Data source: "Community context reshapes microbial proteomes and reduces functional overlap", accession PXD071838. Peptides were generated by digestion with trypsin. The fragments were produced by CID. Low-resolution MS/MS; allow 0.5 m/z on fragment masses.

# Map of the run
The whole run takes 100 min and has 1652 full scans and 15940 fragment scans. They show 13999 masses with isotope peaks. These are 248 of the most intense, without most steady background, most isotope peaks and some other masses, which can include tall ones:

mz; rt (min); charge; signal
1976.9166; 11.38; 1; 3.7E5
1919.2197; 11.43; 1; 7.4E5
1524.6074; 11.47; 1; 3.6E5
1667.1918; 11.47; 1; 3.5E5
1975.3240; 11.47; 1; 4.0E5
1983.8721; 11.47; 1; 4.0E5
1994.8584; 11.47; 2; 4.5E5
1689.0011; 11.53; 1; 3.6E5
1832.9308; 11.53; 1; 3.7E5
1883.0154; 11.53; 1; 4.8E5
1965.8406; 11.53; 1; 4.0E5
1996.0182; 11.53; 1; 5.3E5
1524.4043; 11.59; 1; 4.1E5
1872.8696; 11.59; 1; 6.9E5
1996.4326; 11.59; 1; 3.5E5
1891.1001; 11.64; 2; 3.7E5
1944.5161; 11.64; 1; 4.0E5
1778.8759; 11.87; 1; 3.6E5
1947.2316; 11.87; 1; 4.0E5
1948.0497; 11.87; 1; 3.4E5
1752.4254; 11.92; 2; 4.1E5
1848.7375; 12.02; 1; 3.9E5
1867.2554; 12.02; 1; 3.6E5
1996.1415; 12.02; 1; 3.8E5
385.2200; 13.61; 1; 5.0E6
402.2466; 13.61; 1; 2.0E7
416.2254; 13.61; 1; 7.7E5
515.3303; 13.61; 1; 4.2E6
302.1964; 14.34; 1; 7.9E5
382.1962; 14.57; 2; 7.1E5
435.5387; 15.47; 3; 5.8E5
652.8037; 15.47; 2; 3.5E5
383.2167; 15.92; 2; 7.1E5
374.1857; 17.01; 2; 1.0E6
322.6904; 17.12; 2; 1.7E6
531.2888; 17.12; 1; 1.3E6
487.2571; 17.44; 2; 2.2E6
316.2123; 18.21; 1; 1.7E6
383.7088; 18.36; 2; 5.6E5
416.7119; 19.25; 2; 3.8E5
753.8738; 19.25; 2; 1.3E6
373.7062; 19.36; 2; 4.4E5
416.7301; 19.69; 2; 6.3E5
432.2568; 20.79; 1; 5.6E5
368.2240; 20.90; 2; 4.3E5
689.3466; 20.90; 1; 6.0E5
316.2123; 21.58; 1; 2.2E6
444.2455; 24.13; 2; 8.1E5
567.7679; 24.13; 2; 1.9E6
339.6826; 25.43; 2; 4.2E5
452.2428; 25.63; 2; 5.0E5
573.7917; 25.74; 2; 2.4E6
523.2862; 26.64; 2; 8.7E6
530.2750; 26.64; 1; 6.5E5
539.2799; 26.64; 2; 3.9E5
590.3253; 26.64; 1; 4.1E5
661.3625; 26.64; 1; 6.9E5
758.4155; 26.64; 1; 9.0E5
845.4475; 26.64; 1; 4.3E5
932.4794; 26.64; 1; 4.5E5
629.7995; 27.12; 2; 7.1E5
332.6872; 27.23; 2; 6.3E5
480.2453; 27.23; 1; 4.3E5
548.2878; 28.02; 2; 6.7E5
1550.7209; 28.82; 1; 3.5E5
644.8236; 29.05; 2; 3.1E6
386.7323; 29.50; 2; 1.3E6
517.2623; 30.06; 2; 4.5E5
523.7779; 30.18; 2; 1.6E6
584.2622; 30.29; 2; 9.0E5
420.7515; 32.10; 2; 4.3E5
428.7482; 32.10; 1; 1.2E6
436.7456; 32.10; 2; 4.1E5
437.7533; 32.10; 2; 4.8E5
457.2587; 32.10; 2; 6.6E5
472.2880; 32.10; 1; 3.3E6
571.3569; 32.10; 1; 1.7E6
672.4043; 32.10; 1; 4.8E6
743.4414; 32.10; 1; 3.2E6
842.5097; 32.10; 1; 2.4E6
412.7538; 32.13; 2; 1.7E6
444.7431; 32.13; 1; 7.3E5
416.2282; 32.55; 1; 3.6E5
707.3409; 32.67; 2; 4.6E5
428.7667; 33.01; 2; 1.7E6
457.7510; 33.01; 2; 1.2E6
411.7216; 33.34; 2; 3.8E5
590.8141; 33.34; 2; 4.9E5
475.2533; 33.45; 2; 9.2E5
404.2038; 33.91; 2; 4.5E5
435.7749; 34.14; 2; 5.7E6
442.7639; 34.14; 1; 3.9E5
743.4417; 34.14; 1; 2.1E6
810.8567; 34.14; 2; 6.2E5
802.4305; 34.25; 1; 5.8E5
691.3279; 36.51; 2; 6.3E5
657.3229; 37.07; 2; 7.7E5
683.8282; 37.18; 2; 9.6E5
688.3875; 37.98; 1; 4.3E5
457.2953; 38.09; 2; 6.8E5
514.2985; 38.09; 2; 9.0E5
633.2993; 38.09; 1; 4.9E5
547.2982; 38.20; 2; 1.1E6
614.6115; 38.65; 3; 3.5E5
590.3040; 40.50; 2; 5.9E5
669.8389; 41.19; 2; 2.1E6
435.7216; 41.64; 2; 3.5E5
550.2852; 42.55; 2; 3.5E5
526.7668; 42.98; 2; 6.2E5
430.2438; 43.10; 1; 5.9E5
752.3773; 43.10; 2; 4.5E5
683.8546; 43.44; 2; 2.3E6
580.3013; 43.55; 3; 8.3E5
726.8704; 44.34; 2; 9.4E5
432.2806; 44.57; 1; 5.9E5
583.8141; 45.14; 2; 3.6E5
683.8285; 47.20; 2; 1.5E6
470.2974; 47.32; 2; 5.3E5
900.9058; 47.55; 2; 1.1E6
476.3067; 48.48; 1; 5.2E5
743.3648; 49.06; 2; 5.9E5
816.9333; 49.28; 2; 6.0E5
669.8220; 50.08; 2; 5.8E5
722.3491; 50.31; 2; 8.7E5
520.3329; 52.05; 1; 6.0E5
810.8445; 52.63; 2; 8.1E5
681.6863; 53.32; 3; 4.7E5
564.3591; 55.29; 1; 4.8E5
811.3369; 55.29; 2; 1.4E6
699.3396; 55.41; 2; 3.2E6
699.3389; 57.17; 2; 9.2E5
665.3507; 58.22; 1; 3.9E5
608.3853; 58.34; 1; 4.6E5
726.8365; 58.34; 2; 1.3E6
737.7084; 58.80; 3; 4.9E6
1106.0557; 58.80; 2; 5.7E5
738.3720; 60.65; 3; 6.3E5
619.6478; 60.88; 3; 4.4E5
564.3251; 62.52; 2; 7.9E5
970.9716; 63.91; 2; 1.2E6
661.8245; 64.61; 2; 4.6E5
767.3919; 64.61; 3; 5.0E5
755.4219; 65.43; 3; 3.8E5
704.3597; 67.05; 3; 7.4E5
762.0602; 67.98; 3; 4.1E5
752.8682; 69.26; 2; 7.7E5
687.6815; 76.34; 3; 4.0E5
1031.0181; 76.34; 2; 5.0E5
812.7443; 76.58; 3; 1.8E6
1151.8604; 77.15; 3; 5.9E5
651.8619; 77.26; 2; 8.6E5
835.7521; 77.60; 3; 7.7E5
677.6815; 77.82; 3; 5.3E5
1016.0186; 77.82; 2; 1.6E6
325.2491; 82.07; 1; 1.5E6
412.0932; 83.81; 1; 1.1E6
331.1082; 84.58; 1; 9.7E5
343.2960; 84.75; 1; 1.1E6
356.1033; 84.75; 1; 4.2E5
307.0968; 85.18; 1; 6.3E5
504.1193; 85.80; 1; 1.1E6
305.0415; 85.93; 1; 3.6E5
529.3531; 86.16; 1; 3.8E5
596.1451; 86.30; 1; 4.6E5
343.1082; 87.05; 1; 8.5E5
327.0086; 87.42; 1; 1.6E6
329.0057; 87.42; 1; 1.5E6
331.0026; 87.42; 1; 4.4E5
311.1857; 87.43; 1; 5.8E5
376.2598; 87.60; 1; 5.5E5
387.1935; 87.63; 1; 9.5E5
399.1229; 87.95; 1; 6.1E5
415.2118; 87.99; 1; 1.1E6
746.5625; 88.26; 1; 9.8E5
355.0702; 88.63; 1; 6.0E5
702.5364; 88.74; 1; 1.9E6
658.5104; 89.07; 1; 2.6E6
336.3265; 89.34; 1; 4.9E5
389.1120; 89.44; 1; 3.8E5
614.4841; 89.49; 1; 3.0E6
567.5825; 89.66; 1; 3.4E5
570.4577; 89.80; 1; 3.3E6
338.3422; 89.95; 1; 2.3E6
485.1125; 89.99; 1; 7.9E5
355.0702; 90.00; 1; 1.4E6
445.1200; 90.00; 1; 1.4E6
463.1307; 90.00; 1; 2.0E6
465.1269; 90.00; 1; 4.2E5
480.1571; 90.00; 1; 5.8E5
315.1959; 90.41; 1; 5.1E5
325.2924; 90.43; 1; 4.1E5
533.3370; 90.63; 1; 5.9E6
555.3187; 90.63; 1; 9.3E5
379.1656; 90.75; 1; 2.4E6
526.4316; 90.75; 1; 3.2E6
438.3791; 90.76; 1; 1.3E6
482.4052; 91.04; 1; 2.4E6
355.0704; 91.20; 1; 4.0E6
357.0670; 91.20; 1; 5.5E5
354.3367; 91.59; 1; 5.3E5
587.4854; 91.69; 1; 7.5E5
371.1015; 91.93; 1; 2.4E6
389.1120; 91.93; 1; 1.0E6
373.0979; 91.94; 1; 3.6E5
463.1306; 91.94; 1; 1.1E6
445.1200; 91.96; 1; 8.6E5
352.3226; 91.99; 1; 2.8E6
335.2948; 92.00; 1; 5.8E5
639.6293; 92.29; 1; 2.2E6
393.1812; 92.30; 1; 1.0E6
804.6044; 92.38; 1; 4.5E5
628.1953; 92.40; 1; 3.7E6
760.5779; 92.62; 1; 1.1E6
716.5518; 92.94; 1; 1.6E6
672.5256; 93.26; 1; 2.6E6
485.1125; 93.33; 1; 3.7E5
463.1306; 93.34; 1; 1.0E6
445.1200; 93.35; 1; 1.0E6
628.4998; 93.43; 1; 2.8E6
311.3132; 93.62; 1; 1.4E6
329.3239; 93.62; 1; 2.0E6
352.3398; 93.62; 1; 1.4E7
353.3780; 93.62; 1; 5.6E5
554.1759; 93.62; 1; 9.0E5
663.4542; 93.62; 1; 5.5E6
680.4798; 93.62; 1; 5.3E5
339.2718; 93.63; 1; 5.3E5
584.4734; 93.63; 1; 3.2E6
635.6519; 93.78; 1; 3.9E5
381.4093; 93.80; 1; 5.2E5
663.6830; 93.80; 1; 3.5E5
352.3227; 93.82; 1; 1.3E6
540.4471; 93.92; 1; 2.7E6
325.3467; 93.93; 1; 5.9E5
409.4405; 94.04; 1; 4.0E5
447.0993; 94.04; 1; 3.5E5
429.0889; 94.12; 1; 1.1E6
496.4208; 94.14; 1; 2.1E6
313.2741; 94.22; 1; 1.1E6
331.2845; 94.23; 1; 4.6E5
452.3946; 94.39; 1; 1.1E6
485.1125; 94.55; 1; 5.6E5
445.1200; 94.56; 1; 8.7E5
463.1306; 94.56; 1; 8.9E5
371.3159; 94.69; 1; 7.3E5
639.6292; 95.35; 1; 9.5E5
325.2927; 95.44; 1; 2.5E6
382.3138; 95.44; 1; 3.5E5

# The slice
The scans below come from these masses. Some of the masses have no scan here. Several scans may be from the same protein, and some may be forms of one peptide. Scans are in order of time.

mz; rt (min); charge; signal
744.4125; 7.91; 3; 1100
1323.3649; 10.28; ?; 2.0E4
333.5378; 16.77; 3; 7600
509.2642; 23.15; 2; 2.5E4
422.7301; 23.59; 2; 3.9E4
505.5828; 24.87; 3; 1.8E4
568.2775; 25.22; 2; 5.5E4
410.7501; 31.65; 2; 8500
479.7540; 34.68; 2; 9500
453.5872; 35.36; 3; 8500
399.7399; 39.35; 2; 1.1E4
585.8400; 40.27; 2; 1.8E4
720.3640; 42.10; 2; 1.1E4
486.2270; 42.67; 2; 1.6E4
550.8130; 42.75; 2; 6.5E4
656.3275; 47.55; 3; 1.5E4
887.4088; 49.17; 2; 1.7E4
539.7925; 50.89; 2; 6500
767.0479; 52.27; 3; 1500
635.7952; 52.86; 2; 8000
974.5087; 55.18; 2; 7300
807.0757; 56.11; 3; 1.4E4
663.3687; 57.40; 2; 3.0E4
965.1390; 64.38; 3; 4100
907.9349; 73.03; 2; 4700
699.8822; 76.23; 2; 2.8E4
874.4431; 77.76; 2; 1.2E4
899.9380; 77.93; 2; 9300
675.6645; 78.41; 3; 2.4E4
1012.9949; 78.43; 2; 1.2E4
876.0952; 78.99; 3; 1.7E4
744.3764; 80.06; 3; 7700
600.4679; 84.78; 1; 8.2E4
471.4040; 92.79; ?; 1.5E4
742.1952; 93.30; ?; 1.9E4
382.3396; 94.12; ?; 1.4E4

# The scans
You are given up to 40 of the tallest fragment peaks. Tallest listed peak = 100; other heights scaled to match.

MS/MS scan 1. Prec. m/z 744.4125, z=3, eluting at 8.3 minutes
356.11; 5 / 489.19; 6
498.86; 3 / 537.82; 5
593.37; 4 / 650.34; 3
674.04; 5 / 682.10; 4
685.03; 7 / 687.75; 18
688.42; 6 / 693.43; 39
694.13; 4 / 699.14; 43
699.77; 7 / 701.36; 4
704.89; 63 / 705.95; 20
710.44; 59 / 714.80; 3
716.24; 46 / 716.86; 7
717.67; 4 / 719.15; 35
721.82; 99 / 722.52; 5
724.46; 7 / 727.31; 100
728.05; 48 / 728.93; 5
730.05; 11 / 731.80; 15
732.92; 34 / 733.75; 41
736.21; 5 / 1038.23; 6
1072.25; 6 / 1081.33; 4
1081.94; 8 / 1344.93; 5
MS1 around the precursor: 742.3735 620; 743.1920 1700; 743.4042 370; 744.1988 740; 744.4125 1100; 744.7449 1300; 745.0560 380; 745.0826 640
Assignments: none
ID: no peptide assigned

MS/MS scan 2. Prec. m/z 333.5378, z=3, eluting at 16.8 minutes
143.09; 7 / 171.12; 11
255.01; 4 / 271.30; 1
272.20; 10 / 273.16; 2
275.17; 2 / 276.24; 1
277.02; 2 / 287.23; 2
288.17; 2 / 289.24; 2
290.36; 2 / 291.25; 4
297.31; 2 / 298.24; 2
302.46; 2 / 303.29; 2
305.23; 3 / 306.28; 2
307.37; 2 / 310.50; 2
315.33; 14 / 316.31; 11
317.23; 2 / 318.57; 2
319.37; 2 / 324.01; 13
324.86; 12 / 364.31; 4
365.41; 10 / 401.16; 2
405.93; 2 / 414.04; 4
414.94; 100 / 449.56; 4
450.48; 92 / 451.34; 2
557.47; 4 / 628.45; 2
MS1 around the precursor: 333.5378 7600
Assignments:
- y2, 272.20
- y6(2+), 365.41
- y7(2+), 414.94
- y8(2+), 450.48
- b2, 171.12
- b7(2+), 364.31
- a2, 143.09
ID: VAVVTKEPR
Chance of being right: 99%
Alternative assignments: none
Source protein: Phosphoribosylformylglycinamidine synthase (SAMN02745229_03150, A0A1M6BFQ8, Butyrivibrio fibrisolvens)

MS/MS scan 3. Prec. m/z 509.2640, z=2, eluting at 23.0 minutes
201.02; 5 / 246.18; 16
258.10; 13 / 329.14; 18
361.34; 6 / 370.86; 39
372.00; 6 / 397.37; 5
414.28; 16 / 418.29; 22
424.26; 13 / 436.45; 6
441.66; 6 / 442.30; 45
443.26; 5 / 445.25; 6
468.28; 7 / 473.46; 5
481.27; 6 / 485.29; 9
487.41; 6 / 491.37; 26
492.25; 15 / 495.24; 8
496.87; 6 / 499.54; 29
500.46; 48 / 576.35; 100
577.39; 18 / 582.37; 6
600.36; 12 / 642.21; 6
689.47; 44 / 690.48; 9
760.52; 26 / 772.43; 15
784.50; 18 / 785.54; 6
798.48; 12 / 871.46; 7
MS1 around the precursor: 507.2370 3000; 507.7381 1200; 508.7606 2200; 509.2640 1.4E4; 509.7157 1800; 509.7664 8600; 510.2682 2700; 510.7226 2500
Assignments:
- y2, 246.18
- y3, 361.34
- y4, 418.29
- y6, 576.35
- y7, 689.47
- y8, 760.52
- y9(2+), 445.25
- b3, 258.10
- b4, 329.14
- b5, 442.30
- b7, 600.36
- b9, 772.43
- y5-H2O, 487.41
- b5-H2O, 424.26
- b6-H2O, 495.24
- b7-H2O, 582.37
- a5, 414.28
- a6, 485.29
- precursor-H2O(2+), 500.46
- b5 iso1, 443.26
- y6 iso1, 577.39
- y7 iso1, 690.48
ID: AGEALASGDVK
Chance of being right: 99%
Alternative assignments: none
Source protein: Phosphoribosylformylglycinamidine synthase (SAMN02745229_03150, A0A1M6BFQ8, Butyrivibrio fibrisolvens)

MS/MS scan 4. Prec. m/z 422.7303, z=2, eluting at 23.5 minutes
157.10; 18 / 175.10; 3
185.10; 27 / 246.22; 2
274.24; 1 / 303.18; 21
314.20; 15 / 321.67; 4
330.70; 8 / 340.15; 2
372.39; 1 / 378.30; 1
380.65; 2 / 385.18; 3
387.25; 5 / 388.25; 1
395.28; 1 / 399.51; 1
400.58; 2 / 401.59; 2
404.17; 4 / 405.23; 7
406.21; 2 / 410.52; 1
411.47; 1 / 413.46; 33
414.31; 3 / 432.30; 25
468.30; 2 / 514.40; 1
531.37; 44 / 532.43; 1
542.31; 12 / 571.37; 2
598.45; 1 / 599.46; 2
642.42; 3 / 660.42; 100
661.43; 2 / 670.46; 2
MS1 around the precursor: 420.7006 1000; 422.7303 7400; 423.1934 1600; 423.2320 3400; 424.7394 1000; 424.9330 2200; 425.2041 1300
Assignments:
- y1, 175.10
- y3, 303.18
- y4, 432.30
- y5, 531.37
- y6, 660.42
- y6(2+), 330.70
- y7(2+), 387.25
- b2, 185.10
- b3, 314.20
- b5, 542.31
- b7, 670.46
- y6-H2O(2+), 321.67
- a2 or y1-H2O, 157.10
- y5 iso1, 532.43
- y6 iso1, 661.43
ID: ALEVEGAR
Chance of being right: 99%
Alternative assignments: none
Source protein: Phosphoribosylformylglycinamidine synthase (SAMN02745229_03150, A0A1M6BFQ8, Butyrivibrio fibrisolvens)

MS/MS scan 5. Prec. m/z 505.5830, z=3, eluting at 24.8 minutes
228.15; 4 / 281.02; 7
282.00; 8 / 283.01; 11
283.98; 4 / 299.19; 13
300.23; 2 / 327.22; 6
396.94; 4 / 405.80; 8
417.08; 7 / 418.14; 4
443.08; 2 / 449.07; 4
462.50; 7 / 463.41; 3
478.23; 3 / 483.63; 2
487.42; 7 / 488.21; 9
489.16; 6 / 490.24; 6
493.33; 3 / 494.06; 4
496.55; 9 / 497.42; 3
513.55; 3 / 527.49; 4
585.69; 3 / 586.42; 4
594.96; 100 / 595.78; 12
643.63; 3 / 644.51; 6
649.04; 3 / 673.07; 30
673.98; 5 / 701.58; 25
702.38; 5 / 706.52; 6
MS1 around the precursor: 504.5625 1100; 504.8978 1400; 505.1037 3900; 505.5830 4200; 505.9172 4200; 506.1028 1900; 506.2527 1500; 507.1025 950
Assignments:
- y8(2+), 405.80
- y11(2+), 594.96
- y13(2+), 673.07
- y14(2+), 701.58
- b3, 228.15
- b4, 327.22
- a4, 299.19
ID: LGGVYTNPASHGEGR
Chance of being right: 99%
Alternative assignments: none
Source protein: Phosphoribosylformylglycinamidine synthase (SAMN02745229_03150, A0A1M6BFQ8, Butyrivibrio fibrisolvens)

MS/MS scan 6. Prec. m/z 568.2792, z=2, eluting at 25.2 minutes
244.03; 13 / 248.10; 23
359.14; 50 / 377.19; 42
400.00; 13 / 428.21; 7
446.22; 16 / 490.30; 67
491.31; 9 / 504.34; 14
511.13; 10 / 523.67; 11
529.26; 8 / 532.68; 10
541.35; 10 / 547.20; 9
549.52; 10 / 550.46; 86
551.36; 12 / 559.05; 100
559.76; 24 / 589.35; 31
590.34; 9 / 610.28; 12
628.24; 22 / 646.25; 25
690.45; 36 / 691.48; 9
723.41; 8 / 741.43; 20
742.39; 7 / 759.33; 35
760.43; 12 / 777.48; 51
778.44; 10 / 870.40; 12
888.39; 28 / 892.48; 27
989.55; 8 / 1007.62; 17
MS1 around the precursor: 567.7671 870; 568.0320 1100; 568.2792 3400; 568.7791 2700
Assignments:
- y2, 248.10
- y3, 377.19
- y4, 490.30
- y5, 589.35
- y6, 690.45
- y7, 777.48
- y8, 892.48
- y9, 1007.62
- y9(2+), 504.34
- y10(2+), 532.68
- b3, 244.03
- b4, 359.14
- b5, 446.22
- b6, 547.20
- b7, 646.25
- b8, 759.33
- b9, 888.39
- b5-H2O, 428.21
- b6-H2O, 529.26
- b7-H2O, 628.24
- b8-H2O, 741.43
- b9-H2O, 870.40
- b10 or y9-H2O, 989.55
- precursor-H2O(2+), 559.05
- y4 iso1, 491.31
- y5 iso1, 590.34
- y6 iso1, 691.48
- b8-H2O iso1, 742.39
- y7 iso1, 778.44
ID: AGDDSTVIETK
Chance of being right: 99%
Alternative assignments: none
Source protein: Phosphoribosylformylglycinamidine synthase (SAMN02745229_03150, A0A1M6BFQ8, Butyrivibrio fibrisolvens)

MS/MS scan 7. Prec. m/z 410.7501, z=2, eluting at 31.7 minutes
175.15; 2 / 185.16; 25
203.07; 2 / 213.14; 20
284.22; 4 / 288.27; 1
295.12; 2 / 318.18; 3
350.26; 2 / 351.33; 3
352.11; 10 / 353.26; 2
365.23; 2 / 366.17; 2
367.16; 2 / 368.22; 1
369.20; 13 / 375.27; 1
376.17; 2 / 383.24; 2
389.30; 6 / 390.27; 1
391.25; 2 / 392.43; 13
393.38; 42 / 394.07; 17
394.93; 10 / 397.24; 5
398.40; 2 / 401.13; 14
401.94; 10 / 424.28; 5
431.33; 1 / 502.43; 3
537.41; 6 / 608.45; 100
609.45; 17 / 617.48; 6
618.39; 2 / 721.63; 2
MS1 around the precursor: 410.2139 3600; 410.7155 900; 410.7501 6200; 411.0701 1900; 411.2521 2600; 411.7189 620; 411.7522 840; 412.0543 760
Assignments:
- y3, 424.28
- y4, 537.41
- y5, 608.45
- b2, 213.14
- b3, 284.22
- b4, 397.24
- a2, 185.16
- b4 iso1, 398.40
- y5 iso1, 609.45
ID: VIALYNK
Chance of being right: 95%
Alternative assignments: none
Source protein: Phosphoribosylformylglycinamidine synthase (SAMN02745229_03150, A0A1M6BFQ8, Butyrivibrio fibrisolvens)

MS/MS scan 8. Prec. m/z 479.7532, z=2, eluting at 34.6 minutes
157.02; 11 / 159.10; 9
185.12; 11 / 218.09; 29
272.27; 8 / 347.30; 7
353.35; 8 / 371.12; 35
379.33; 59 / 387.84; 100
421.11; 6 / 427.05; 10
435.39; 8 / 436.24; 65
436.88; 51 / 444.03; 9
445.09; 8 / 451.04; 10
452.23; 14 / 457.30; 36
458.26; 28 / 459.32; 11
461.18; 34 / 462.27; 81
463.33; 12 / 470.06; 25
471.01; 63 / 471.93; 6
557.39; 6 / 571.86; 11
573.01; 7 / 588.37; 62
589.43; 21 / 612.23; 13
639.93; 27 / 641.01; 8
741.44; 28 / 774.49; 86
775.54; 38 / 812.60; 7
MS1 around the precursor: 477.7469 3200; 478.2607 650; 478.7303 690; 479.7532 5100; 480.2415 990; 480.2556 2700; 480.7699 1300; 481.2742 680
Assignments:
- y2, 218.09
- y3, 347.30
- y5, 588.37
- y6, 774.49
- y6(2+), 387.84
- y7(2+), 436.24
- b2, 185.12
- b3, 371.12
- b5, 612.23
- b6, 741.44
- b7, 812.60
- b3-H2O, 353.35
- a2, 157.02
- precursor-H2O(2+), 471.01
- imm. W, 159.10
- y5 iso1, 589.43
- y6 iso1, 775.54
ID: SPWLQEAK
Chance of being right: 99%
Alternative assignments: none
Source protein: Phosphoribosylformylglycinamidine synthase (SAMN02745229_03150, A0A1M6BFQ8, Butyrivibrio fibrisolvens)

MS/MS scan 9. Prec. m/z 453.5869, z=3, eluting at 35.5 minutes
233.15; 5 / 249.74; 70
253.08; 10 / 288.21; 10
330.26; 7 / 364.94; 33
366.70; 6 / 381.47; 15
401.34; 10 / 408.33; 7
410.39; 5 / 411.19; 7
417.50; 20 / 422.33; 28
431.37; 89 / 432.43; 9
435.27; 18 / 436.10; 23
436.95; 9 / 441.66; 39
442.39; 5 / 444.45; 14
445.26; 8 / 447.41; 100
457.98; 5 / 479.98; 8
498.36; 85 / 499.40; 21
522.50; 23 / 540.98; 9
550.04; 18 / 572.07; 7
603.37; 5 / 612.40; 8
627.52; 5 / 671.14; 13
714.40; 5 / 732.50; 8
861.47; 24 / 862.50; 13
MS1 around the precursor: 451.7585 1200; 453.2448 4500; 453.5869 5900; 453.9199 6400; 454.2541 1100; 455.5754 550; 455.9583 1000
Assignments:
- y2, 288.21
- y3, 401.34
- y4, 498.36
- y4(2+), 249.74
- y5, 627.52
- y9(2+), 550.04
- b5, 603.37
- b6, 732.50
- b6(2+), 366.70
- b7, 861.47
- b7(2+), 431.37
- b8(2+), 479.98
- y9-H2O(2+), 540.98
- b6-H2O, 714.40
- b7-H2O(2+), 422.33
- a2, 233.15
- y4 iso1, 499.40
- b7 iso1, 862.50
ID: FIRGEEEPIIR
Chance of being right: 99%
Alternative assignments: none
Source protein: Phosphoribosylformylglycinamidine synthase (SAMN02745229_03150, A0A1M6BFQ8, Butyrivibrio fibrisolvens)

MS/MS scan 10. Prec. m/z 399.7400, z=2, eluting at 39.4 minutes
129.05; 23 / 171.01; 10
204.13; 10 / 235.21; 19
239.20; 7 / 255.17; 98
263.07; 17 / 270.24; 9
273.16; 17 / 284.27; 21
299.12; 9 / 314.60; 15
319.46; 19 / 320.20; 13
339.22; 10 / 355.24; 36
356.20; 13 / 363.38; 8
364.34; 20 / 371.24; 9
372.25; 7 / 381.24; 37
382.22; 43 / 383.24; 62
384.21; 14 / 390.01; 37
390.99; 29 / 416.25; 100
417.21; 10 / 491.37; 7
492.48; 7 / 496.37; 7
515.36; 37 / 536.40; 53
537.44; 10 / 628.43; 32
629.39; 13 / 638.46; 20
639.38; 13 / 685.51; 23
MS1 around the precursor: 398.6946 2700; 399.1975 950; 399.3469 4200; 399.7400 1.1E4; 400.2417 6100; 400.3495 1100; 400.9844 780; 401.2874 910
Assignments:
- y2, 204.13
- y4, 416.25
- y5, 515.36
- y6, 628.43
- y7, 685.51
- b3, 284.27
- b4, 383.24
- b4 iso1, 384.21
- y4 iso1, 417.21
- y6 iso1, 629.39
ID: LGLVPN(+0.98)GK
Chance of being right: 95%
Alternative assignments: none
Source protein: Phosphoribosylformylglycinamidine synthase (SAMN02745229_03150, A0A1M6BFQ8, Butyrivibrio fibrisolvens)

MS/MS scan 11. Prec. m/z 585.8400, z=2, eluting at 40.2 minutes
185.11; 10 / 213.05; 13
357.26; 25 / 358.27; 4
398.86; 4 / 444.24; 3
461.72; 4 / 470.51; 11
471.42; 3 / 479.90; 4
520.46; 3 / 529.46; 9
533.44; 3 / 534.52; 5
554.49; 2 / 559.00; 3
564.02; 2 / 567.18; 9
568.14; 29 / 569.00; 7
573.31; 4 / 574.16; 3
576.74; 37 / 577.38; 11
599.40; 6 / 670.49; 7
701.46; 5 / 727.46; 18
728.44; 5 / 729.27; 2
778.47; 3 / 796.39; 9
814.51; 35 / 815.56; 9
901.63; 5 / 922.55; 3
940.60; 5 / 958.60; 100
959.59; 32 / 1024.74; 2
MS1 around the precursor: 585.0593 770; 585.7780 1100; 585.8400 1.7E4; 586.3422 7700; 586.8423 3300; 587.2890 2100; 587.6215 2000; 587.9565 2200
Assignments:
- y4, 470.51
- y5, 599.40
- y6, 670.49
- y7, 727.46
- y8, 814.51
- y9, 901.63
- y10, 958.60
- y10(2+), 479.90
- y11(2+), 529.46
- b2, 213.05
- b5, 444.24
- b8, 701.46
- b11, 1024.74
- y10-H2O, 940.60
- b7-H2O, 554.49
- b9-H2O, 796.39
- a2, 185.11
- y3 or b4, 357.26
- precursor-H2O(2+), 576.74
- y4 iso1, 471.42
- y7 iso1, 728.44
- y8 iso1, 815.56
- y10 iso1, 959.59
ID: LVGSSGAEIPLK
Chance of being right: 99%
Alternative assignments: none
Source protein: Protein translocase subunit SecY (secY, A0A1M5ZSD6, Butyrivibrio fibrisolvens)

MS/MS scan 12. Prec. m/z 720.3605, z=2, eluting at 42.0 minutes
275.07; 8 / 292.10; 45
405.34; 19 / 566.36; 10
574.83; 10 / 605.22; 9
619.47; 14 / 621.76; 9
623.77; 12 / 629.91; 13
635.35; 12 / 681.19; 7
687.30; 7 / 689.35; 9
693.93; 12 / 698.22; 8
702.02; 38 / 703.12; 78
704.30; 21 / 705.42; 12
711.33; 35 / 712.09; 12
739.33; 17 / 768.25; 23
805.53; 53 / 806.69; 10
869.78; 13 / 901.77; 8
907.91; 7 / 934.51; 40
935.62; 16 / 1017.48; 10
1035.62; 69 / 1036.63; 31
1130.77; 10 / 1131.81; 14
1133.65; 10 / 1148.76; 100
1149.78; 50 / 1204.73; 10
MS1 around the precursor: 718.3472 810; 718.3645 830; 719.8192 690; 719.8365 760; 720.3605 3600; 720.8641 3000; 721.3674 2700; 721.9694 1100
Assignments:
- y7, 805.53
- y8, 934.51
- y9, 1035.62
- y10, 1148.76
- y10(2+), 574.83
- b2, 292.10
- b3, 405.34
- b5, 635.35
- y6-NH3, 687.30
- y9-H2O, 1017.48
- y11-H2O(2+), 629.91
- b2-NH3, 275.07
- b10-H2O, 1204.73
- precursor-H2O(2+), 711.33
- y7 iso1, 806.69
- y8 iso1, 935.62
- y9 iso1, 1036.63
- y10 iso1, 1149.78
ID: YQLTETQNMIAK
Chance of being right: 90%
Alternative assignments: none
Source protein: Phosphoribosylformylglycinamidine synthase (SAMN02745229_03150, A0A1M6BFQ8, Butyrivibrio fibrisolvens)

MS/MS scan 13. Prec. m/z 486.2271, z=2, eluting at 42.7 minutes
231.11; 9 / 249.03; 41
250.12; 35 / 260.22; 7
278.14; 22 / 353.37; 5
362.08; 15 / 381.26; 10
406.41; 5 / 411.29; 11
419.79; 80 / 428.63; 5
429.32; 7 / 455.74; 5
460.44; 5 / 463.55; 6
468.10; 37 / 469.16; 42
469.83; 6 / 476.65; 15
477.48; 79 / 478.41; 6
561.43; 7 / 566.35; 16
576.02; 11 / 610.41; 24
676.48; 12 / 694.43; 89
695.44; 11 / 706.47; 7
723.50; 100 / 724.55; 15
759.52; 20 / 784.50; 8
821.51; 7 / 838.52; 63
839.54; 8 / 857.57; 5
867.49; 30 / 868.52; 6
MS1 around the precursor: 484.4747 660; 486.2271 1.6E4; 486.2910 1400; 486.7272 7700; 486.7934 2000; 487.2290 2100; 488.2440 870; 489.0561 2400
Assignments:
- y2, 249.03
- y5, 566.35
- y6, 694.43
- y7, 857.57
- y7(2+), 429.32
- b2, 278.14
- b3, 406.41
- b5, 610.41
- b6, 723.50
- b7, 838.52
- b7(2+), 419.79
- y2-H2O, 231.11
- y6-H2O, 676.48
- b2-H2O, 260.22
- b6-NH3, 706.47
- b7-NH3, 821.51
- precursor-H2O(2+), 477.48
- y6 iso1, 695.44
- b6 iso1, 724.55
- b7 iso1, 839.54
ID: NYKGFLDD
Chance of being right: 99%
Alternative assignments: none
Source protein: Protein translocase subunit SecY (secY, A0A1M5ZSD6, Butyrivibrio fibrisolvens)

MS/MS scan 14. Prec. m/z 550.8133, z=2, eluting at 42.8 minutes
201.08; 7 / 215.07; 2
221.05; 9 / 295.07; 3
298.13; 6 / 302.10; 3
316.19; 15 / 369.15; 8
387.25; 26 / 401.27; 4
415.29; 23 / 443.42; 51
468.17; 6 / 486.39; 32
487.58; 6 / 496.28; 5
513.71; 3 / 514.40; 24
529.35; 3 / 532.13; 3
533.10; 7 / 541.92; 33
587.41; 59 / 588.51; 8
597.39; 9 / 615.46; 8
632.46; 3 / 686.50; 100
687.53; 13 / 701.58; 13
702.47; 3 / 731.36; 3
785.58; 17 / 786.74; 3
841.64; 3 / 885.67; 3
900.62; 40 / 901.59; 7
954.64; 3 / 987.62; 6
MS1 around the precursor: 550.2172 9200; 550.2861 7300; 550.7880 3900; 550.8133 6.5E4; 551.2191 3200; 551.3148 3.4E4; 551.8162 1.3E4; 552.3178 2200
Assignments:
- y4, 486.39
- y5, 587.41
- y6, 686.50
- y7, 785.58
- y8, 900.62
- y9, 987.62
- b2, 201.08
- b3, 316.19
- b4, 415.29
- b5, 514.40
- b6, 615.46
- b8, 841.64
- b9, 954.64
- b3-H2O, 298.13
- b5-H2O, 496.28
- b6-H2O, 597.39
- a4, 387.25
- precursor-H2O(2+), 541.92
- y4 iso1, 487.58
- y5 iso1, 588.51
- y6 iso1, 687.53
- y7 iso1, 786.74
- y8 iso1, 901.59
ID: LSDVVTPELK
Chance of being right: 99%
Alternative assignments: none
Source protein: Phosphoribosylformylglycinamidine synthase (SAMN02745229_03150, A0A1M6BFQ8, Butyrivibrio fibrisolvens)

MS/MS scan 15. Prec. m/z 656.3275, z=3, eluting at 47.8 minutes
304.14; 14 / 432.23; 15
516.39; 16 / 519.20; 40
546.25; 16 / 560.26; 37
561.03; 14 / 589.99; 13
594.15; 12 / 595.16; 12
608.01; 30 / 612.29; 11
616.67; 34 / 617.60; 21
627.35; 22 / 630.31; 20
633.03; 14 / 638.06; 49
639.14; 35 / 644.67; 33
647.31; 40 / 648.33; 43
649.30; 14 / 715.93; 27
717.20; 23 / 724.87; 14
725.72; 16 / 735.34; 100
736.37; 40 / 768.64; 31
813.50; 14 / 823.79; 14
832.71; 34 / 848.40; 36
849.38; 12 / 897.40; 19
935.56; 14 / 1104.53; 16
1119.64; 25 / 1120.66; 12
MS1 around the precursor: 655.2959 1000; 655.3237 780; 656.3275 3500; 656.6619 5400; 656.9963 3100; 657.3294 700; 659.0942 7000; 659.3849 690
Assignments:
- y2, 304.14
- y3, 432.23
- y4, 519.20
- y6, 735.34
- y7, 848.40
- b9, 935.56
- b11, 1119.64
- b11(2+), 560.26
- b12(2+), 616.67
- b14(2+), 724.87
- b15(2+), 768.64
- b16(2+), 832.71
- b17(2+), 897.40
- b12-H2O(2+), 608.01
- b14-H2O(2+), 715.93
- b6-H2O or y5-H2O, 630.31
- y5 or b6, 648.33
- y6 iso1, 736.37
- y7 iso1, 849.38
- b11 iso1, 1120.66
ID: KYAGLDGTELAISESQER
Chance of being right: 75%
Alternative assignments: KYAGLDGTEIAISESQER, probability 10%
Source protein: Phosphoribosylformylglycinamidine synthase (SAMN02745229_03150, A0A1M6BFQ8, Butyrivibrio fibrisolvens)

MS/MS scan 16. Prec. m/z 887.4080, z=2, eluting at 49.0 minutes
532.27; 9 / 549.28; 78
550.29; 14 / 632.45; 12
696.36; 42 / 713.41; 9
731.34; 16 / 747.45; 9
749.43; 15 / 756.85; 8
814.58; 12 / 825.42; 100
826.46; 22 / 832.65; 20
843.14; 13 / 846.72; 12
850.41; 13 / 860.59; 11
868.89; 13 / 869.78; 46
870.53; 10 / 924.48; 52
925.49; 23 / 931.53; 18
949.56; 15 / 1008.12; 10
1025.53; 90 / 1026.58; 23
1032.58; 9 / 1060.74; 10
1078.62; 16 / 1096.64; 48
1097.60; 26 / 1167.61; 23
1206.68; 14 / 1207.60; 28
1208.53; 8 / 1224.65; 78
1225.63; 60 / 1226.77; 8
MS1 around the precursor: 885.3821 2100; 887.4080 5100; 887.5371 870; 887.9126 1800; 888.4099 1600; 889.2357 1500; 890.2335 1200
Assignments:
- y5, 549.28
- y6, 696.36
- y7, 825.42
- y8, 924.48
- y9, 1025.53
- y10, 1096.64
- y11, 1167.61
- y12, 1224.65
- b5, 550.29
- b8, 749.43
- b9, 850.41
- b10, 949.56
- b11, 1078.62
- b8-H2O, 731.34
- b10-H2O, 931.53
- b5-H2O or y5-NH3, 532.27
- b12-H2O or y12-NH3, 1207.60
- y7 iso1, 826.46
- y8 iso1, 925.49
- y9 iso1, 1026.58
- y10 iso1, 1097.60
ID: FDSSIGAATVEM(+15.99)PYGGR
Chance of being right: 99%
Alternative assignments: none
Source protein: Phosphoribosylformylglycinamidine synthase (SAMN02745229_03150, A0A1M6BFQ8, Butyrivibrio fibrisolvens)

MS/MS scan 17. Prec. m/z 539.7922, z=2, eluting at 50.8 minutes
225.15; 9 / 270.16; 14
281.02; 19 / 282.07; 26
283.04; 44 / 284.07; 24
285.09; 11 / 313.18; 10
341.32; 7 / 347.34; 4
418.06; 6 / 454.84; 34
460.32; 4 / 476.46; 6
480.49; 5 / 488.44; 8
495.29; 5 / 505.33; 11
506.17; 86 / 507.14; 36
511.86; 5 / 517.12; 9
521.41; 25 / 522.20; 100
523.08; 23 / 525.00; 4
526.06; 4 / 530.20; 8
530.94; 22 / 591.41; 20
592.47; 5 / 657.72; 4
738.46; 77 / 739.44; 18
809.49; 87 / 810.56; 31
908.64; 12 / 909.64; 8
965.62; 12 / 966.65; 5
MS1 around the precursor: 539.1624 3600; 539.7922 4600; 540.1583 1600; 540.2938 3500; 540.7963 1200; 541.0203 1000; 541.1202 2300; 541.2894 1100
Assignments:
- y3, 347.34
- y4, 476.46
- y5, 591.41
- y6, 738.46
- y7, 809.49
- y8, 908.64
- y8(2+), 454.84
- y9, 965.62
- b3, 270.16
- b4, 341.32
- b5, 488.44
- a5, 460.32
- precursor-H2O(2+), 530.94
- y5 iso1, 592.47
- y6 iso1, 739.44
- y7 iso1, 810.56
- y8 iso1, 909.64
- y9 iso1, 966.65
ID: LGVAFDESLK
Chance of being right: 99%
Alternative assignments: none
Source protein: Phosphoribosylformylglycinamidine synthase (SAMN02745229_03150, A0A1M6BFQ8, Butyrivibrio fibrisolvens)

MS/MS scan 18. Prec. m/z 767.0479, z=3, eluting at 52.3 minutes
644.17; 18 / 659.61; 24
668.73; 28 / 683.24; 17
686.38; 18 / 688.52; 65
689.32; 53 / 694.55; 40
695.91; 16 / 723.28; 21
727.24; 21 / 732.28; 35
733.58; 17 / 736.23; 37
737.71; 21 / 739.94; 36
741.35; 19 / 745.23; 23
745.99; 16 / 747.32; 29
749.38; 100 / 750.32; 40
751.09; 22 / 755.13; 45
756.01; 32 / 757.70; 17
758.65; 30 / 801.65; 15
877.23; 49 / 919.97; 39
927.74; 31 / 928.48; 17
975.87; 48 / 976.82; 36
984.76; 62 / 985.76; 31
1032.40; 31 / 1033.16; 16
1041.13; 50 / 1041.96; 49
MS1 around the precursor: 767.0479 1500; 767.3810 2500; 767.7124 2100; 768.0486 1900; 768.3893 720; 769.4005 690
Assignments: none
ID: no peptide assigned

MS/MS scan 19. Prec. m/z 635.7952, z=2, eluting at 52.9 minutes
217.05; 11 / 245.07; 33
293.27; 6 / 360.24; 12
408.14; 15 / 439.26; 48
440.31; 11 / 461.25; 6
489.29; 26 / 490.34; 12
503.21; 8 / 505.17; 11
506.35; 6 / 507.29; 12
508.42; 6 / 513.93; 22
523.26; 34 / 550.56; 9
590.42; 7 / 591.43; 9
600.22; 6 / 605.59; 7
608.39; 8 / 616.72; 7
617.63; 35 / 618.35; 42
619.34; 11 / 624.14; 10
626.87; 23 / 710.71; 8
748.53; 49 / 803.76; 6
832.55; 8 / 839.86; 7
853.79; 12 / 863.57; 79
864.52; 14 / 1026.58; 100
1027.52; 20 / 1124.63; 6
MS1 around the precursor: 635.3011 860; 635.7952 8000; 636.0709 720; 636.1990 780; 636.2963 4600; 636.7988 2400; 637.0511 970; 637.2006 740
Assignments:
- y3, 439.26
- y6, 748.53
- y7, 863.57
- y8, 1026.58
- y8(2+), 513.93
- b2, 245.07
- b3, 408.14
- b4, 523.26
- b7, 832.55
- b9, 1124.63
- b4-H2O, 505.17
- a2, 217.05
- b5-H2O or y5-NH3, 618.35
- precursor-H2O(2+), 626.87
- y3 iso1, 440.31
- y7 iso1, 864.52
- y8 iso1, 1027.52
ID: DEYDLPVYEK
Chance of being right: 99%
Alternative assignments: none
Source protein: Phosphoribosylformylglycinamidine synthase (SAMN02745229_03150, A0A1M6BFQ8, Butyrivibrio fibrisolvens)

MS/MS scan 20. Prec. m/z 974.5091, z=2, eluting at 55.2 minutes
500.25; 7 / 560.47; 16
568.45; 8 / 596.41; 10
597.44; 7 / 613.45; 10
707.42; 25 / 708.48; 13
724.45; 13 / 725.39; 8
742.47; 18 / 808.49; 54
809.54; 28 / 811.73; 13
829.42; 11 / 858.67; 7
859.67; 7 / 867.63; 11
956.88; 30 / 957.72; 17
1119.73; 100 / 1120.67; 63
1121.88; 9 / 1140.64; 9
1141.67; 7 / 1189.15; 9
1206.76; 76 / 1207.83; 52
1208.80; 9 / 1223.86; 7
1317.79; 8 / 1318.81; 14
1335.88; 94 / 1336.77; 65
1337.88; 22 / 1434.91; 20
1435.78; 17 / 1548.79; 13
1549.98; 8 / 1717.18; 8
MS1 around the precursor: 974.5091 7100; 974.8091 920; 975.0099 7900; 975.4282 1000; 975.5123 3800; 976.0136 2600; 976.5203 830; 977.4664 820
Assignments:
- y5, 560.47
- y6, 707.42
- y7, 808.49
- y10, 1119.73
- y11, 1206.76
- y12, 1335.88
- y13, 1434.91
- y14, 1548.79
- y16(2+), 867.63
- b6, 613.45
- b7, 742.47
- b8, 829.42
- b11, 1140.64
- y12-H2O, 1317.79
- y12-NH3, 1318.81
- y16-H2O(2+), 858.67
- b6-NH3, 596.41
- b7-H2O, 724.45
- b12-H2O, 1223.86
- y6 iso1, 708.48
- y7 iso1, 809.54
- y10 iso1, 1120.67
- b11 iso1, 1141.67
- y11 iso1, 1207.83
- y12 iso1, 1336.77
- y13 iso1, 1435.78
- y14 iso1, 1549.98
ID: ITGQNVESPTLTFNTIGR
Chance of being right: 99%
Alternative assignments: none
Source protein: Phosphoribosylformylglycinamidine synthase (SAMN02745229_03150, A0A1M6BFQ8, Butyrivibrio fibrisolvens)

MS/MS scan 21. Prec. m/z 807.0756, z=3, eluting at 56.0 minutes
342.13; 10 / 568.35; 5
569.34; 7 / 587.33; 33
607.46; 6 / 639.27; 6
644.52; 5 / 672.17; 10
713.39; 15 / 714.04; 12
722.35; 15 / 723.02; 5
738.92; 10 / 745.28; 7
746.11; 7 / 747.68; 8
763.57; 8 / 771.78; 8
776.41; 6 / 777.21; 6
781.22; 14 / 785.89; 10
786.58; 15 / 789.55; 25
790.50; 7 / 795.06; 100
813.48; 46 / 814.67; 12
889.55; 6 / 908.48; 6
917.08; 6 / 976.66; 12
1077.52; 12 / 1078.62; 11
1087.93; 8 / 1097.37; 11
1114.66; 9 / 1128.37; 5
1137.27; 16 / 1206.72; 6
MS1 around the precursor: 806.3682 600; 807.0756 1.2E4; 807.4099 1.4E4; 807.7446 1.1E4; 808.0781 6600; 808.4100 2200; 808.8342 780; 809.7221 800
Assignments:
- y5, 587.33
- y7, 813.48
- y8, 976.66
- y9, 1077.52
- y10, 1206.72
- y19(2+), 1097.37
- b3, 342.13
- b10, 1114.66
- b11(2+), 607.46
- b12(2+), 672.17
- b13(2+), 722.35
- b16(2+), 917.08
- b20(2+), 1137.27
- y5-H2O, 569.34
- b13-H2O(2+), 713.39
- b14-H2O(2+), 795.06
- b19(2+) or y19-H2O(2+), 1087.93
- y7 iso1, 814.67
ID: IIDETKAETLVETYPEPEDVK
Chance of being right: 99%
Alternative assignments: none
Source protein: Phosphoribosylformylglycinamidine synthase (SAMN02745229_03150, A0A1M6BFQ8, Butyrivibrio fibrisolvens)

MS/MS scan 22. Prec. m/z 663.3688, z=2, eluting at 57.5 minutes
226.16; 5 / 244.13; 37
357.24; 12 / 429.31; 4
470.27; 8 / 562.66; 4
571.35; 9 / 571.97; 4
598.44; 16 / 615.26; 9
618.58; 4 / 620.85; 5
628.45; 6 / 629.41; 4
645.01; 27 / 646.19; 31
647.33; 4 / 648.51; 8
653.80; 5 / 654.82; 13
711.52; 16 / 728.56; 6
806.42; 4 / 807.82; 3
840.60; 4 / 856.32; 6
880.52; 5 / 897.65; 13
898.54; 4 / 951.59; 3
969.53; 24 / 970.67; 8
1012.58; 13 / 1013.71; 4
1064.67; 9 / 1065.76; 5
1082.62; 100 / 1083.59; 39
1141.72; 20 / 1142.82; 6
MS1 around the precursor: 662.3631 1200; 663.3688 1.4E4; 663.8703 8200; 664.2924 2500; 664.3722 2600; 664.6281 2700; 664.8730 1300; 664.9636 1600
Assignments:
- y2, 244.13
- y3, 357.24
- y4, 470.27
- y5, 598.44
- y6, 711.52
- y7, 840.60
- y8, 897.65
- y9, 1012.58
- y10, 1141.72
- y10(2+), 571.35
- b4, 429.31
- b6, 615.26
- b7, 728.56
- b8, 856.32
- b9, 969.53
- b10, 1082.62
- y2-H2O, 226.16
- y8-NH3, 880.52
- b9-H2O, 951.59
- b10-H2O, 1064.67
- y8 iso1, 898.54
- b9 iso1, 970.67
- y9 iso1, 1013.71
- b10-H2O iso1, 1065.76
- b10 iso1, 1083.59
- y10 iso1, 1142.82
ID: AIEDGEIQLIPK
Chance of being right: 99%
Alternative assignments: none
Source protein: Valine--tRNA ligase (valS, A0A1M5ZU27, Butyrivibrio fibrisolvens)

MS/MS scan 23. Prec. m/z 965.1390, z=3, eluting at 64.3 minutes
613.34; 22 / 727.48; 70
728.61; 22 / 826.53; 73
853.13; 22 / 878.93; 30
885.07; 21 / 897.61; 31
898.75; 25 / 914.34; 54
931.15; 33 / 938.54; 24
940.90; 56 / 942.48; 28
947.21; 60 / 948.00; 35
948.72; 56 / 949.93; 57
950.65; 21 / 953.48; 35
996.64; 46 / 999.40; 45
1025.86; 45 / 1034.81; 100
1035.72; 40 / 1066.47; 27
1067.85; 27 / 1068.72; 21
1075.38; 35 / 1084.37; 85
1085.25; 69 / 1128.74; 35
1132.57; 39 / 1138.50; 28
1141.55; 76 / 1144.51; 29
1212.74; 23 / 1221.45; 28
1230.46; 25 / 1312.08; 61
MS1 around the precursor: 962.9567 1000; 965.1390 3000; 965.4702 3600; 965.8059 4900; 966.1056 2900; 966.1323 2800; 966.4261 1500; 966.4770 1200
Assignments:
- y5, 613.34
- y6, 727.48
- y7, 826.53
- y8, 897.61
- y9, 996.64
- y10, 1067.85
- b16(2+), 914.34
- b17(2+), 949.93
- b18(2+), 999.40
- b19(2+), 1034.81
- b20(2+), 1084.37
- b21(2+), 1141.55
- b24(2+), 1312.08
- a8, 938.54
- y6 iso1, 728.61
- y10 iso1, 1068.72
ID: FLEFATTRPETM(+15.99)LGDTAVAVNPEDPR
Chance of being right: 90%
Alternative assignments: none
Source protein: Valine--tRNA ligase (valS, A0A1M5ZU27, Butyrivibrio fibrisolvens)

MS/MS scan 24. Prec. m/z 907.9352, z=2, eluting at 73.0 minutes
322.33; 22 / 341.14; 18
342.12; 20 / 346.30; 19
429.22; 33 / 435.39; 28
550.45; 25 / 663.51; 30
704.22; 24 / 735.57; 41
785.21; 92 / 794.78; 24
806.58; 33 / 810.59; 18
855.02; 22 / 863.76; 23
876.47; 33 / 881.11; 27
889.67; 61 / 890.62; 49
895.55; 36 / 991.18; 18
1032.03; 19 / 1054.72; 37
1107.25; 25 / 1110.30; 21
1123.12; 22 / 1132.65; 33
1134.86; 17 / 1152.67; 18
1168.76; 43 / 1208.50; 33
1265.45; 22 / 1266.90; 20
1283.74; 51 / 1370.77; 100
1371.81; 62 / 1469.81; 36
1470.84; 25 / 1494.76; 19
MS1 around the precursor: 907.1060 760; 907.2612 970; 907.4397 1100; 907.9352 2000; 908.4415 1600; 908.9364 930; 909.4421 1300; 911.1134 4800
Assignments:
- y2, 322.33
- y3, 435.39
- y4, 550.45
- y5, 663.51
- y6, 810.59
- y8, 1054.72
- y9, 1168.76
- y10, 1283.74
- y11, 1370.77
- y12, 1469.81
- y12(2+), 735.57
- y13(2+), 785.21
- b3, 346.30
- b8, 876.47
- b10, 1152.67
- y11 iso1, 1371.81
- y12 iso1, 1470.84
ID: VFVVSDNDEM(+15.99)LDIFR
Chance of being right: 99%
Alternative assignments: none
Source protein: Valine--tRNA ligase (valS, A0A1M5ZU27, Butyrivibrio fibrisolvens)

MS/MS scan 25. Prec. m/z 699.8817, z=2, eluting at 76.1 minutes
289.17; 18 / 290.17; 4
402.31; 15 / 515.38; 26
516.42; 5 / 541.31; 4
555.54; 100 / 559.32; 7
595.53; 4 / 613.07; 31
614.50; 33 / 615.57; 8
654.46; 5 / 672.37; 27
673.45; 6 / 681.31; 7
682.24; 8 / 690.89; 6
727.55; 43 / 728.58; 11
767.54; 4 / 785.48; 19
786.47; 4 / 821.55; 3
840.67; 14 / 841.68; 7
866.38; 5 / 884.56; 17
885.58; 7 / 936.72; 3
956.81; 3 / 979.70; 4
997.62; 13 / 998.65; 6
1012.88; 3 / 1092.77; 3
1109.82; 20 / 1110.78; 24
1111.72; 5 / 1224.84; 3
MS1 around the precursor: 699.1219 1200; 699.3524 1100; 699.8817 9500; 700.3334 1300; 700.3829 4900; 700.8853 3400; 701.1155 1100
Assignments:
- y3, 289.17
- y4, 402.31
- y5, 515.38
- y6, 614.50
- y7, 727.55
- y8, 840.67
- y11, 1109.82
- y11(2+), 555.54
- y12(2+), 613.07
- b3, 290.17
- b6, 559.32
- b7, 672.37
- b8, 785.48
- b9, 884.56
- b10, 997.62
- b11, 1110.78
- b6-H2O, 541.31
- b7-H2O, 654.46
- b8-H2O, 767.54
- b9-H2O, 866.38
- b10-H2O, 979.70
- precursor-H2O(2+), 690.89
- y5 iso1, 516.42
- y6 iso1, 615.57
- b7 iso1, 673.45
- y7 iso1, 728.58
- b8 iso1, 786.47
- y8 iso1, 841.68
- b9 iso1, 885.58
- b10 iso1, 998.65
- b11 iso1, 1111.72
ID: SSDPGDIIVLLGGR
Chance of being right: 99%
Alternative assignments: none
Source protein: Phosphoribosylformylglycinamidine synthase (SAMN02745229_03150, A0A1M6BFQ8, Butyrivibrio fibrisolvens)

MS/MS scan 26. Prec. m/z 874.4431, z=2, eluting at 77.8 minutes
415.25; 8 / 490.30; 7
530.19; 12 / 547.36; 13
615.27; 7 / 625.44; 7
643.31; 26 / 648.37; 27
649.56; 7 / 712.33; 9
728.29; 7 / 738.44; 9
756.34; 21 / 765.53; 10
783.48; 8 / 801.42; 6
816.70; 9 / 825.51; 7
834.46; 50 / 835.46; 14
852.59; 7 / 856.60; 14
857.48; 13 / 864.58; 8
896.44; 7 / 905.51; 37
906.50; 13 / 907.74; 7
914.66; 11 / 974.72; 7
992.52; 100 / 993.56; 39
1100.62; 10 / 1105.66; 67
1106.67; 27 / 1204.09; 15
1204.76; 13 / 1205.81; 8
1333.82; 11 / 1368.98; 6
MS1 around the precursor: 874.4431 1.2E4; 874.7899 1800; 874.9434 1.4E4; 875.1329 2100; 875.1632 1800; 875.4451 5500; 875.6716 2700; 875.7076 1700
Assignments:
- y4, 490.30
- y5, 547.36
- y6, 648.37
- y7, 834.46
- y8, 905.51
- y9, 992.52
- y10, 1105.66
- y11, 1204.76
- y12, 1333.82
- b4, 415.25
- b6, 643.31
- b7, 756.34
- b10, 1100.62
- b6-H2O, 625.44
- b7-H2O, 738.44
- b8-H2O, 825.51
- b9-H2O, 896.44
- a6, 615.27
- a7, 728.29
- y6 iso1, 649.56
- y7 iso1, 835.46
- y8 iso1, 906.50
- y9 iso1, 993.56
- y10 iso1, 1106.67
- y11 iso1, 1205.81
ID: IDGEEVLSAWTGTLEK
Chance of being right: 99%
Alternative assignments: none
Source protein: Phosphoribosylformylglycinamidine synthase (SAMN02745229_03150, A0A1M6BFQ8, Butyrivibrio fibrisolvens)

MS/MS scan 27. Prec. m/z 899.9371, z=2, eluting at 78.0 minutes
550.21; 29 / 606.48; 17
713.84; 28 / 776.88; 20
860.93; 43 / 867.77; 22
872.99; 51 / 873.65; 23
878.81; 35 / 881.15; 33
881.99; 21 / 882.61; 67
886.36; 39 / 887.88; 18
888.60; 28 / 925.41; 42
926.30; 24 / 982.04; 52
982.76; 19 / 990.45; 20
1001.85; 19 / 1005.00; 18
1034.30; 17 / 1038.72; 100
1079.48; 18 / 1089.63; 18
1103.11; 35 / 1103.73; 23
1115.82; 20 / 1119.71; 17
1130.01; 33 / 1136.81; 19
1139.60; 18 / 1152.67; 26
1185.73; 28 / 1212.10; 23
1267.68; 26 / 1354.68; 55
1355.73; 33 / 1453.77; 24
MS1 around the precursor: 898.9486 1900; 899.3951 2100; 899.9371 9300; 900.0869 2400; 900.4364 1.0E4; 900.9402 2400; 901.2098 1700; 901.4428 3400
Against scan 24, the neutral mass is about 16.00 Da lighter. Shifted by that mass: that scan's y8 to 1038.72, y9 to 1152.67, y10 to 1267.68, y11 to 1354.68, y12 to 1453.77.
Assignments:
- y8, 1038.72
- y9, 1152.67
- y10, 1267.68
- y11, 1354.68
- y12, 1453.77
- y13(2+), 776.88
- y11 iso1, 1355.73
ID: VFVVSDNDEMLDIFR
Chance of being right: 99%
Alternative assignments: none
Source protein: Valine--tRNA ligase (valS, A0A1M5ZU27, Butyrivibrio fibrisolvens)

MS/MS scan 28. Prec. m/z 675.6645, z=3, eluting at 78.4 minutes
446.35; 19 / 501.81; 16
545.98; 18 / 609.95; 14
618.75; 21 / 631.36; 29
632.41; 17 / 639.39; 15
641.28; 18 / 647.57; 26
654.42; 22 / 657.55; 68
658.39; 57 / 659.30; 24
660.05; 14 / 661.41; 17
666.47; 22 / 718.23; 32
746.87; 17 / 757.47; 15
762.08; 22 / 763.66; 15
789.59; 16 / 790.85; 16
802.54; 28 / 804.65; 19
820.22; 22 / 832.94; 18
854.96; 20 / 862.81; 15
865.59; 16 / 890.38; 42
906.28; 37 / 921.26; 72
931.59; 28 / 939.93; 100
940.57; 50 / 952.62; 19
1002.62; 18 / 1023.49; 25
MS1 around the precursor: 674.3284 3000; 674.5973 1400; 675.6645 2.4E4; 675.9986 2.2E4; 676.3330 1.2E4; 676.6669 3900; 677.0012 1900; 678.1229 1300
Assignments:
- y4, 446.35
- y7, 802.54
- y8, 931.59
- y9, 1002.62
- y9(2+), 501.81
- y12(2+), 654.42
- y16(2+), 906.28
- b7, 789.59
- b8, 952.62
- b9, 1023.49
- b15(2+), 854.96
- b16(2+), 890.38
- b17(2+), 939.93
ID: DVDQFLAYAAEENLEAVK
Chance of being right: 90%
Alternative assignments: none
Source protein: Phosphoribosylformylglycinamidine synthase (SAMN02745229_03150, A0A1M6BFQ8, Butyrivibrio fibrisolvens)

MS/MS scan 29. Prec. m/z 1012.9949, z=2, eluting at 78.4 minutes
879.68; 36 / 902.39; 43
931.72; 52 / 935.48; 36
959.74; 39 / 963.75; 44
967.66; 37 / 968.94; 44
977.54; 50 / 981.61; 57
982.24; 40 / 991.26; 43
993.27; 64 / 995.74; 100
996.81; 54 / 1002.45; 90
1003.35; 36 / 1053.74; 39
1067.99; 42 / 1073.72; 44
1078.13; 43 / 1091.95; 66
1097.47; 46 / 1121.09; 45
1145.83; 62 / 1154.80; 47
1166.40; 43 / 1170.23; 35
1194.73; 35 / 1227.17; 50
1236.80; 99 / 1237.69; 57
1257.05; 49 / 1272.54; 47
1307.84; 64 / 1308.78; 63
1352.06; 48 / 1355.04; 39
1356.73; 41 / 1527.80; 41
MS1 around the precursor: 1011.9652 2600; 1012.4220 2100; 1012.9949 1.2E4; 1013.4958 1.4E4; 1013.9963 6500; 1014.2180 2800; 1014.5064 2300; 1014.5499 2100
Assignments:
- y8, 931.72
- y10, 1073.72
- y11, 1236.80
- y12, 1307.84
- y11 iso1, 1237.69
- y12 iso1, 1308.78
ID: DVDQFLAYAAEENLEAVK
Chance of being right: 90%
Alternative assignments: none
Source protein: Phosphoribosylformylglycinamidine synthase (SAMN02745229_03150, A0A1M6BFQ8, Butyrivibrio fibrisolvens)

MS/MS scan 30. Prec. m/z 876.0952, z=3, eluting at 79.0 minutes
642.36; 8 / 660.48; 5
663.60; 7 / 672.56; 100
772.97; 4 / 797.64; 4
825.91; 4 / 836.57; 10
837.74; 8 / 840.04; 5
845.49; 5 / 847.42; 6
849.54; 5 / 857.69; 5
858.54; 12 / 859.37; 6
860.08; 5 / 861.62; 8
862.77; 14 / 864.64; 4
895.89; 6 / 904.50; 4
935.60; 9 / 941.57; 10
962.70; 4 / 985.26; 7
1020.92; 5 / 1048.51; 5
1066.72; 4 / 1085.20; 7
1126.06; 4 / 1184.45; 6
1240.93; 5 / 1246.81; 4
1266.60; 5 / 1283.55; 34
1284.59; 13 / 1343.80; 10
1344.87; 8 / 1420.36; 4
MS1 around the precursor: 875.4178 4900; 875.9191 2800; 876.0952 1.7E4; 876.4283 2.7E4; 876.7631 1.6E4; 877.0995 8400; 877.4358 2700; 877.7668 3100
Assignments:
- y8, 836.57
- y9, 935.60
- y12, 1246.81
- y13, 1343.80
- y13(2+), 672.56
- b11, 1184.45
- b12, 1283.55
- b12(2+), 642.36
- b17(2+), 895.89
- b12 iso1, 1284.59
- y13 iso1, 1344.87
ID: DSM(+15.99)SGSFNDINVPPTLVSFAVDVAK
Chance of being right: 90%
Alternative assignments: none
Source protein: Phosphoribosylformylglycinamidine synthase (SAMN02745229_03150, A0A1M6BFQ8, Butyrivibrio fibrisolvens)

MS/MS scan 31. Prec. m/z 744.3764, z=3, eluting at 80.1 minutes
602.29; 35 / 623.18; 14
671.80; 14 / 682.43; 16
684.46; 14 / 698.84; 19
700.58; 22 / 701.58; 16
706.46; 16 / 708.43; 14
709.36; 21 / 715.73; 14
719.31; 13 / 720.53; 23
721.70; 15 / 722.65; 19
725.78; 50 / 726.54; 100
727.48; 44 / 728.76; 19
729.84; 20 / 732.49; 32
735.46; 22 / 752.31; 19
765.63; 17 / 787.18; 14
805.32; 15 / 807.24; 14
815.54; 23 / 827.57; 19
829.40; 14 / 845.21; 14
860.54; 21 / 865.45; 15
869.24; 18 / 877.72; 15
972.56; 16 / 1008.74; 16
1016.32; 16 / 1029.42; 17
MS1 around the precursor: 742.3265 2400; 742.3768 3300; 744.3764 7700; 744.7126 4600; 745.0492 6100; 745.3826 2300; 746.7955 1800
Assignments:
- y6, 602.29
- y7, 765.63
- y9, 1008.74
- y12(2+), 682.43
- y15(2+), 845.21
- y19(2+), 1016.32
- b15(2+), 815.54
- b19(2+), 972.56
- b20(2+), 1029.42
ID: SLGN(+0.98)GIDPLEIIDQYGADALR
Chance of being right: 40%
Alternative assignments: something else, probability 60%
Source protein: Valine--tRNA ligase (valS, A0A1M5ZU27, Butyrivibrio fibrisolvens), if the peptide is right

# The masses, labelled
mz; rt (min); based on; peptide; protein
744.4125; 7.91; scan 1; not assigned; -
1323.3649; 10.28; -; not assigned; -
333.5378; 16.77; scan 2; VAVVTKEPR; Phosphoribosylformylglycinamidine synthase (A0A1M6BFQ8)
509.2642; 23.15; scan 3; AGEALASGDVK; Phosphoribosylformylglycinamidine synthase (A0A1M6BFQ8)
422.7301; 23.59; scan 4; ALEVEGAR; Phosphoribosylformylglycinamidine synthase (A0A1M6BFQ8)
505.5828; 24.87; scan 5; LGGVYTNPASHGEGR; Phosphoribosylformylglycinamidine synthase (A0A1M6BFQ8)
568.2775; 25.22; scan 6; AGDDSTVIETK; Phosphoribosylformylglycinamidine synthase (A0A1M6BFQ8)
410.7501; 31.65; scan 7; VIALYNK; Phosphoribosylformylglycinamidine synthase (A0A1M6BFQ8)
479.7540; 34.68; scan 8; SPWLQEAK; Phosphoribosylformylglycinamidine synthase (A0A1M6BFQ8)
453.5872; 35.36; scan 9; FIRGEEEPIIR; Phosphoribosylformylglycinamidine synthase (A0A1M6BFQ8)
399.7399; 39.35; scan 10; LGLVPN(+0.98)GK; Phosphoribosylformylglycinamidine synthase (A0A1M6BFQ8)
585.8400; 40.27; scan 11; LVGSSGAEIPLK; secY
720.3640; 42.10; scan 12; YQLTETQNMIAK; Phosphoribosylformylglycinamidine synthase (A0A1M6BFQ8)
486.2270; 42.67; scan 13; NYKGFLDD; secY
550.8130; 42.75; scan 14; LSDVVTPELK; Phosphoribosylformylglycinamidine synthase (A0A1M6BFQ8)
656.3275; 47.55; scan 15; KYAGLDGTELAISESQER (I or L uncertain); Phosphoribosylformylglycinamidine synthase (A0A1M6BFQ8)
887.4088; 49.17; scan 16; FDSSIGAATVEM(+15.99)PYGGR; Phosphoribosylformylglycinamidine synthase (A0A1M6BFQ8)
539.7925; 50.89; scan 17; LGVAFDESLK; Phosphoribosylformylglycinamidine synthase (A0A1M6BFQ8)
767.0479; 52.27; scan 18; not assigned; -
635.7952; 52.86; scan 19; DEYDLPVYEK; Phosphoribosylformylglycinamidine synthase (A0A1M6BFQ8)
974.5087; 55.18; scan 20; ITGQNVESPTLTFNTIGR; Phosphoribosylformylglycinamidine synthase (A0A1M6BFQ8)
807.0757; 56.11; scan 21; IIDETKAETLVETYPEPEDVK; Phosphoribosylformylglycinamidine synthase (A0A1M6BFQ8)
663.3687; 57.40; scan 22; AIEDGEIQLIPK; valS
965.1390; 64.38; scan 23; FLEFATTRPETM(+15.99)LGDTAVAVNPEDPR; valS
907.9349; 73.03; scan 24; VFVVSDNDEM(+15.99)LDIFR; valS
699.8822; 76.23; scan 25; SSDPGDIIVLLGGR; Phosphoribosylformylglycinamidine synthase (A0A1M6BFQ8)
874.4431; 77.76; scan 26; IDGEEVLSAWTGTLEK; Phosphoribosylformylglycinamidine synthase (A0A1M6BFQ8)
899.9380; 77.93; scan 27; VFVVSDNDEMLDIFR; valS
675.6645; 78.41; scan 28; DVDQFLAYAAEENLEAVK; Phosphoribosylformylglycinamidine synthase (A0A1M6BFQ8)
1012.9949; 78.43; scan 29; DVDQFLAYAAEENLEAVK; Phosphoribosylformylglycinamidine synthase (A0A1M6BFQ8)
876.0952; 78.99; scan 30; DSM(+15.99)SGSFNDINVPPTLVSFAVDVAK; Phosphoribosylformylglycinamidine synthase (A0A1M6BFQ8)
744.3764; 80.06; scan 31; SLGN(+0.98)GIDPLEIIDQYGADALR (only a guess); valS, if the peptide is right
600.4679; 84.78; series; probably a PEG-type polymer or detergent, one of a series 44.026 Da apart in neutral mass; -
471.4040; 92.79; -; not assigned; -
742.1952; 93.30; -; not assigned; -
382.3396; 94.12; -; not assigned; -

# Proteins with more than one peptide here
- Scans 2, 3, 4, 5, 6, 7, 8, 9, 10, 12, 14, 15, 16, 17, 19, 20, 21, 25, 26, 28, 29 and 30: 21 peptides of Phosphoribosylformylglycinamidine synthase (SAMN02745229_03150, A0A1M6BFQ8, Butyrivibrio fibrisolvens). These scans cover residues 104-114, 145-165, 445-458, 542-559, 568-594, 643-653, 675-703, 799-833, 847-863, 897-906, 930-937, 955-970, 976-986, 1116-1141 and 1156-1178 of its 1266 residues.
- Scans 11 and 13: 2 peptides of Protein translocase subunit SecY (secY, A0A1M5ZSD6, Butyrivibrio fibrisolvens). These scans cover residues 253-264 and 432-439 of its 439 residues.
- Scans 22, 23, 24 and 27: 3 peptides of Valine--tRNA ligase (valS, A0A1M5ZU27, Butyrivibrio fibrisolvens). These scans cover residues 219-244, 381-392 and 763-777 of its 890 residues. Scan 31 may belong here too.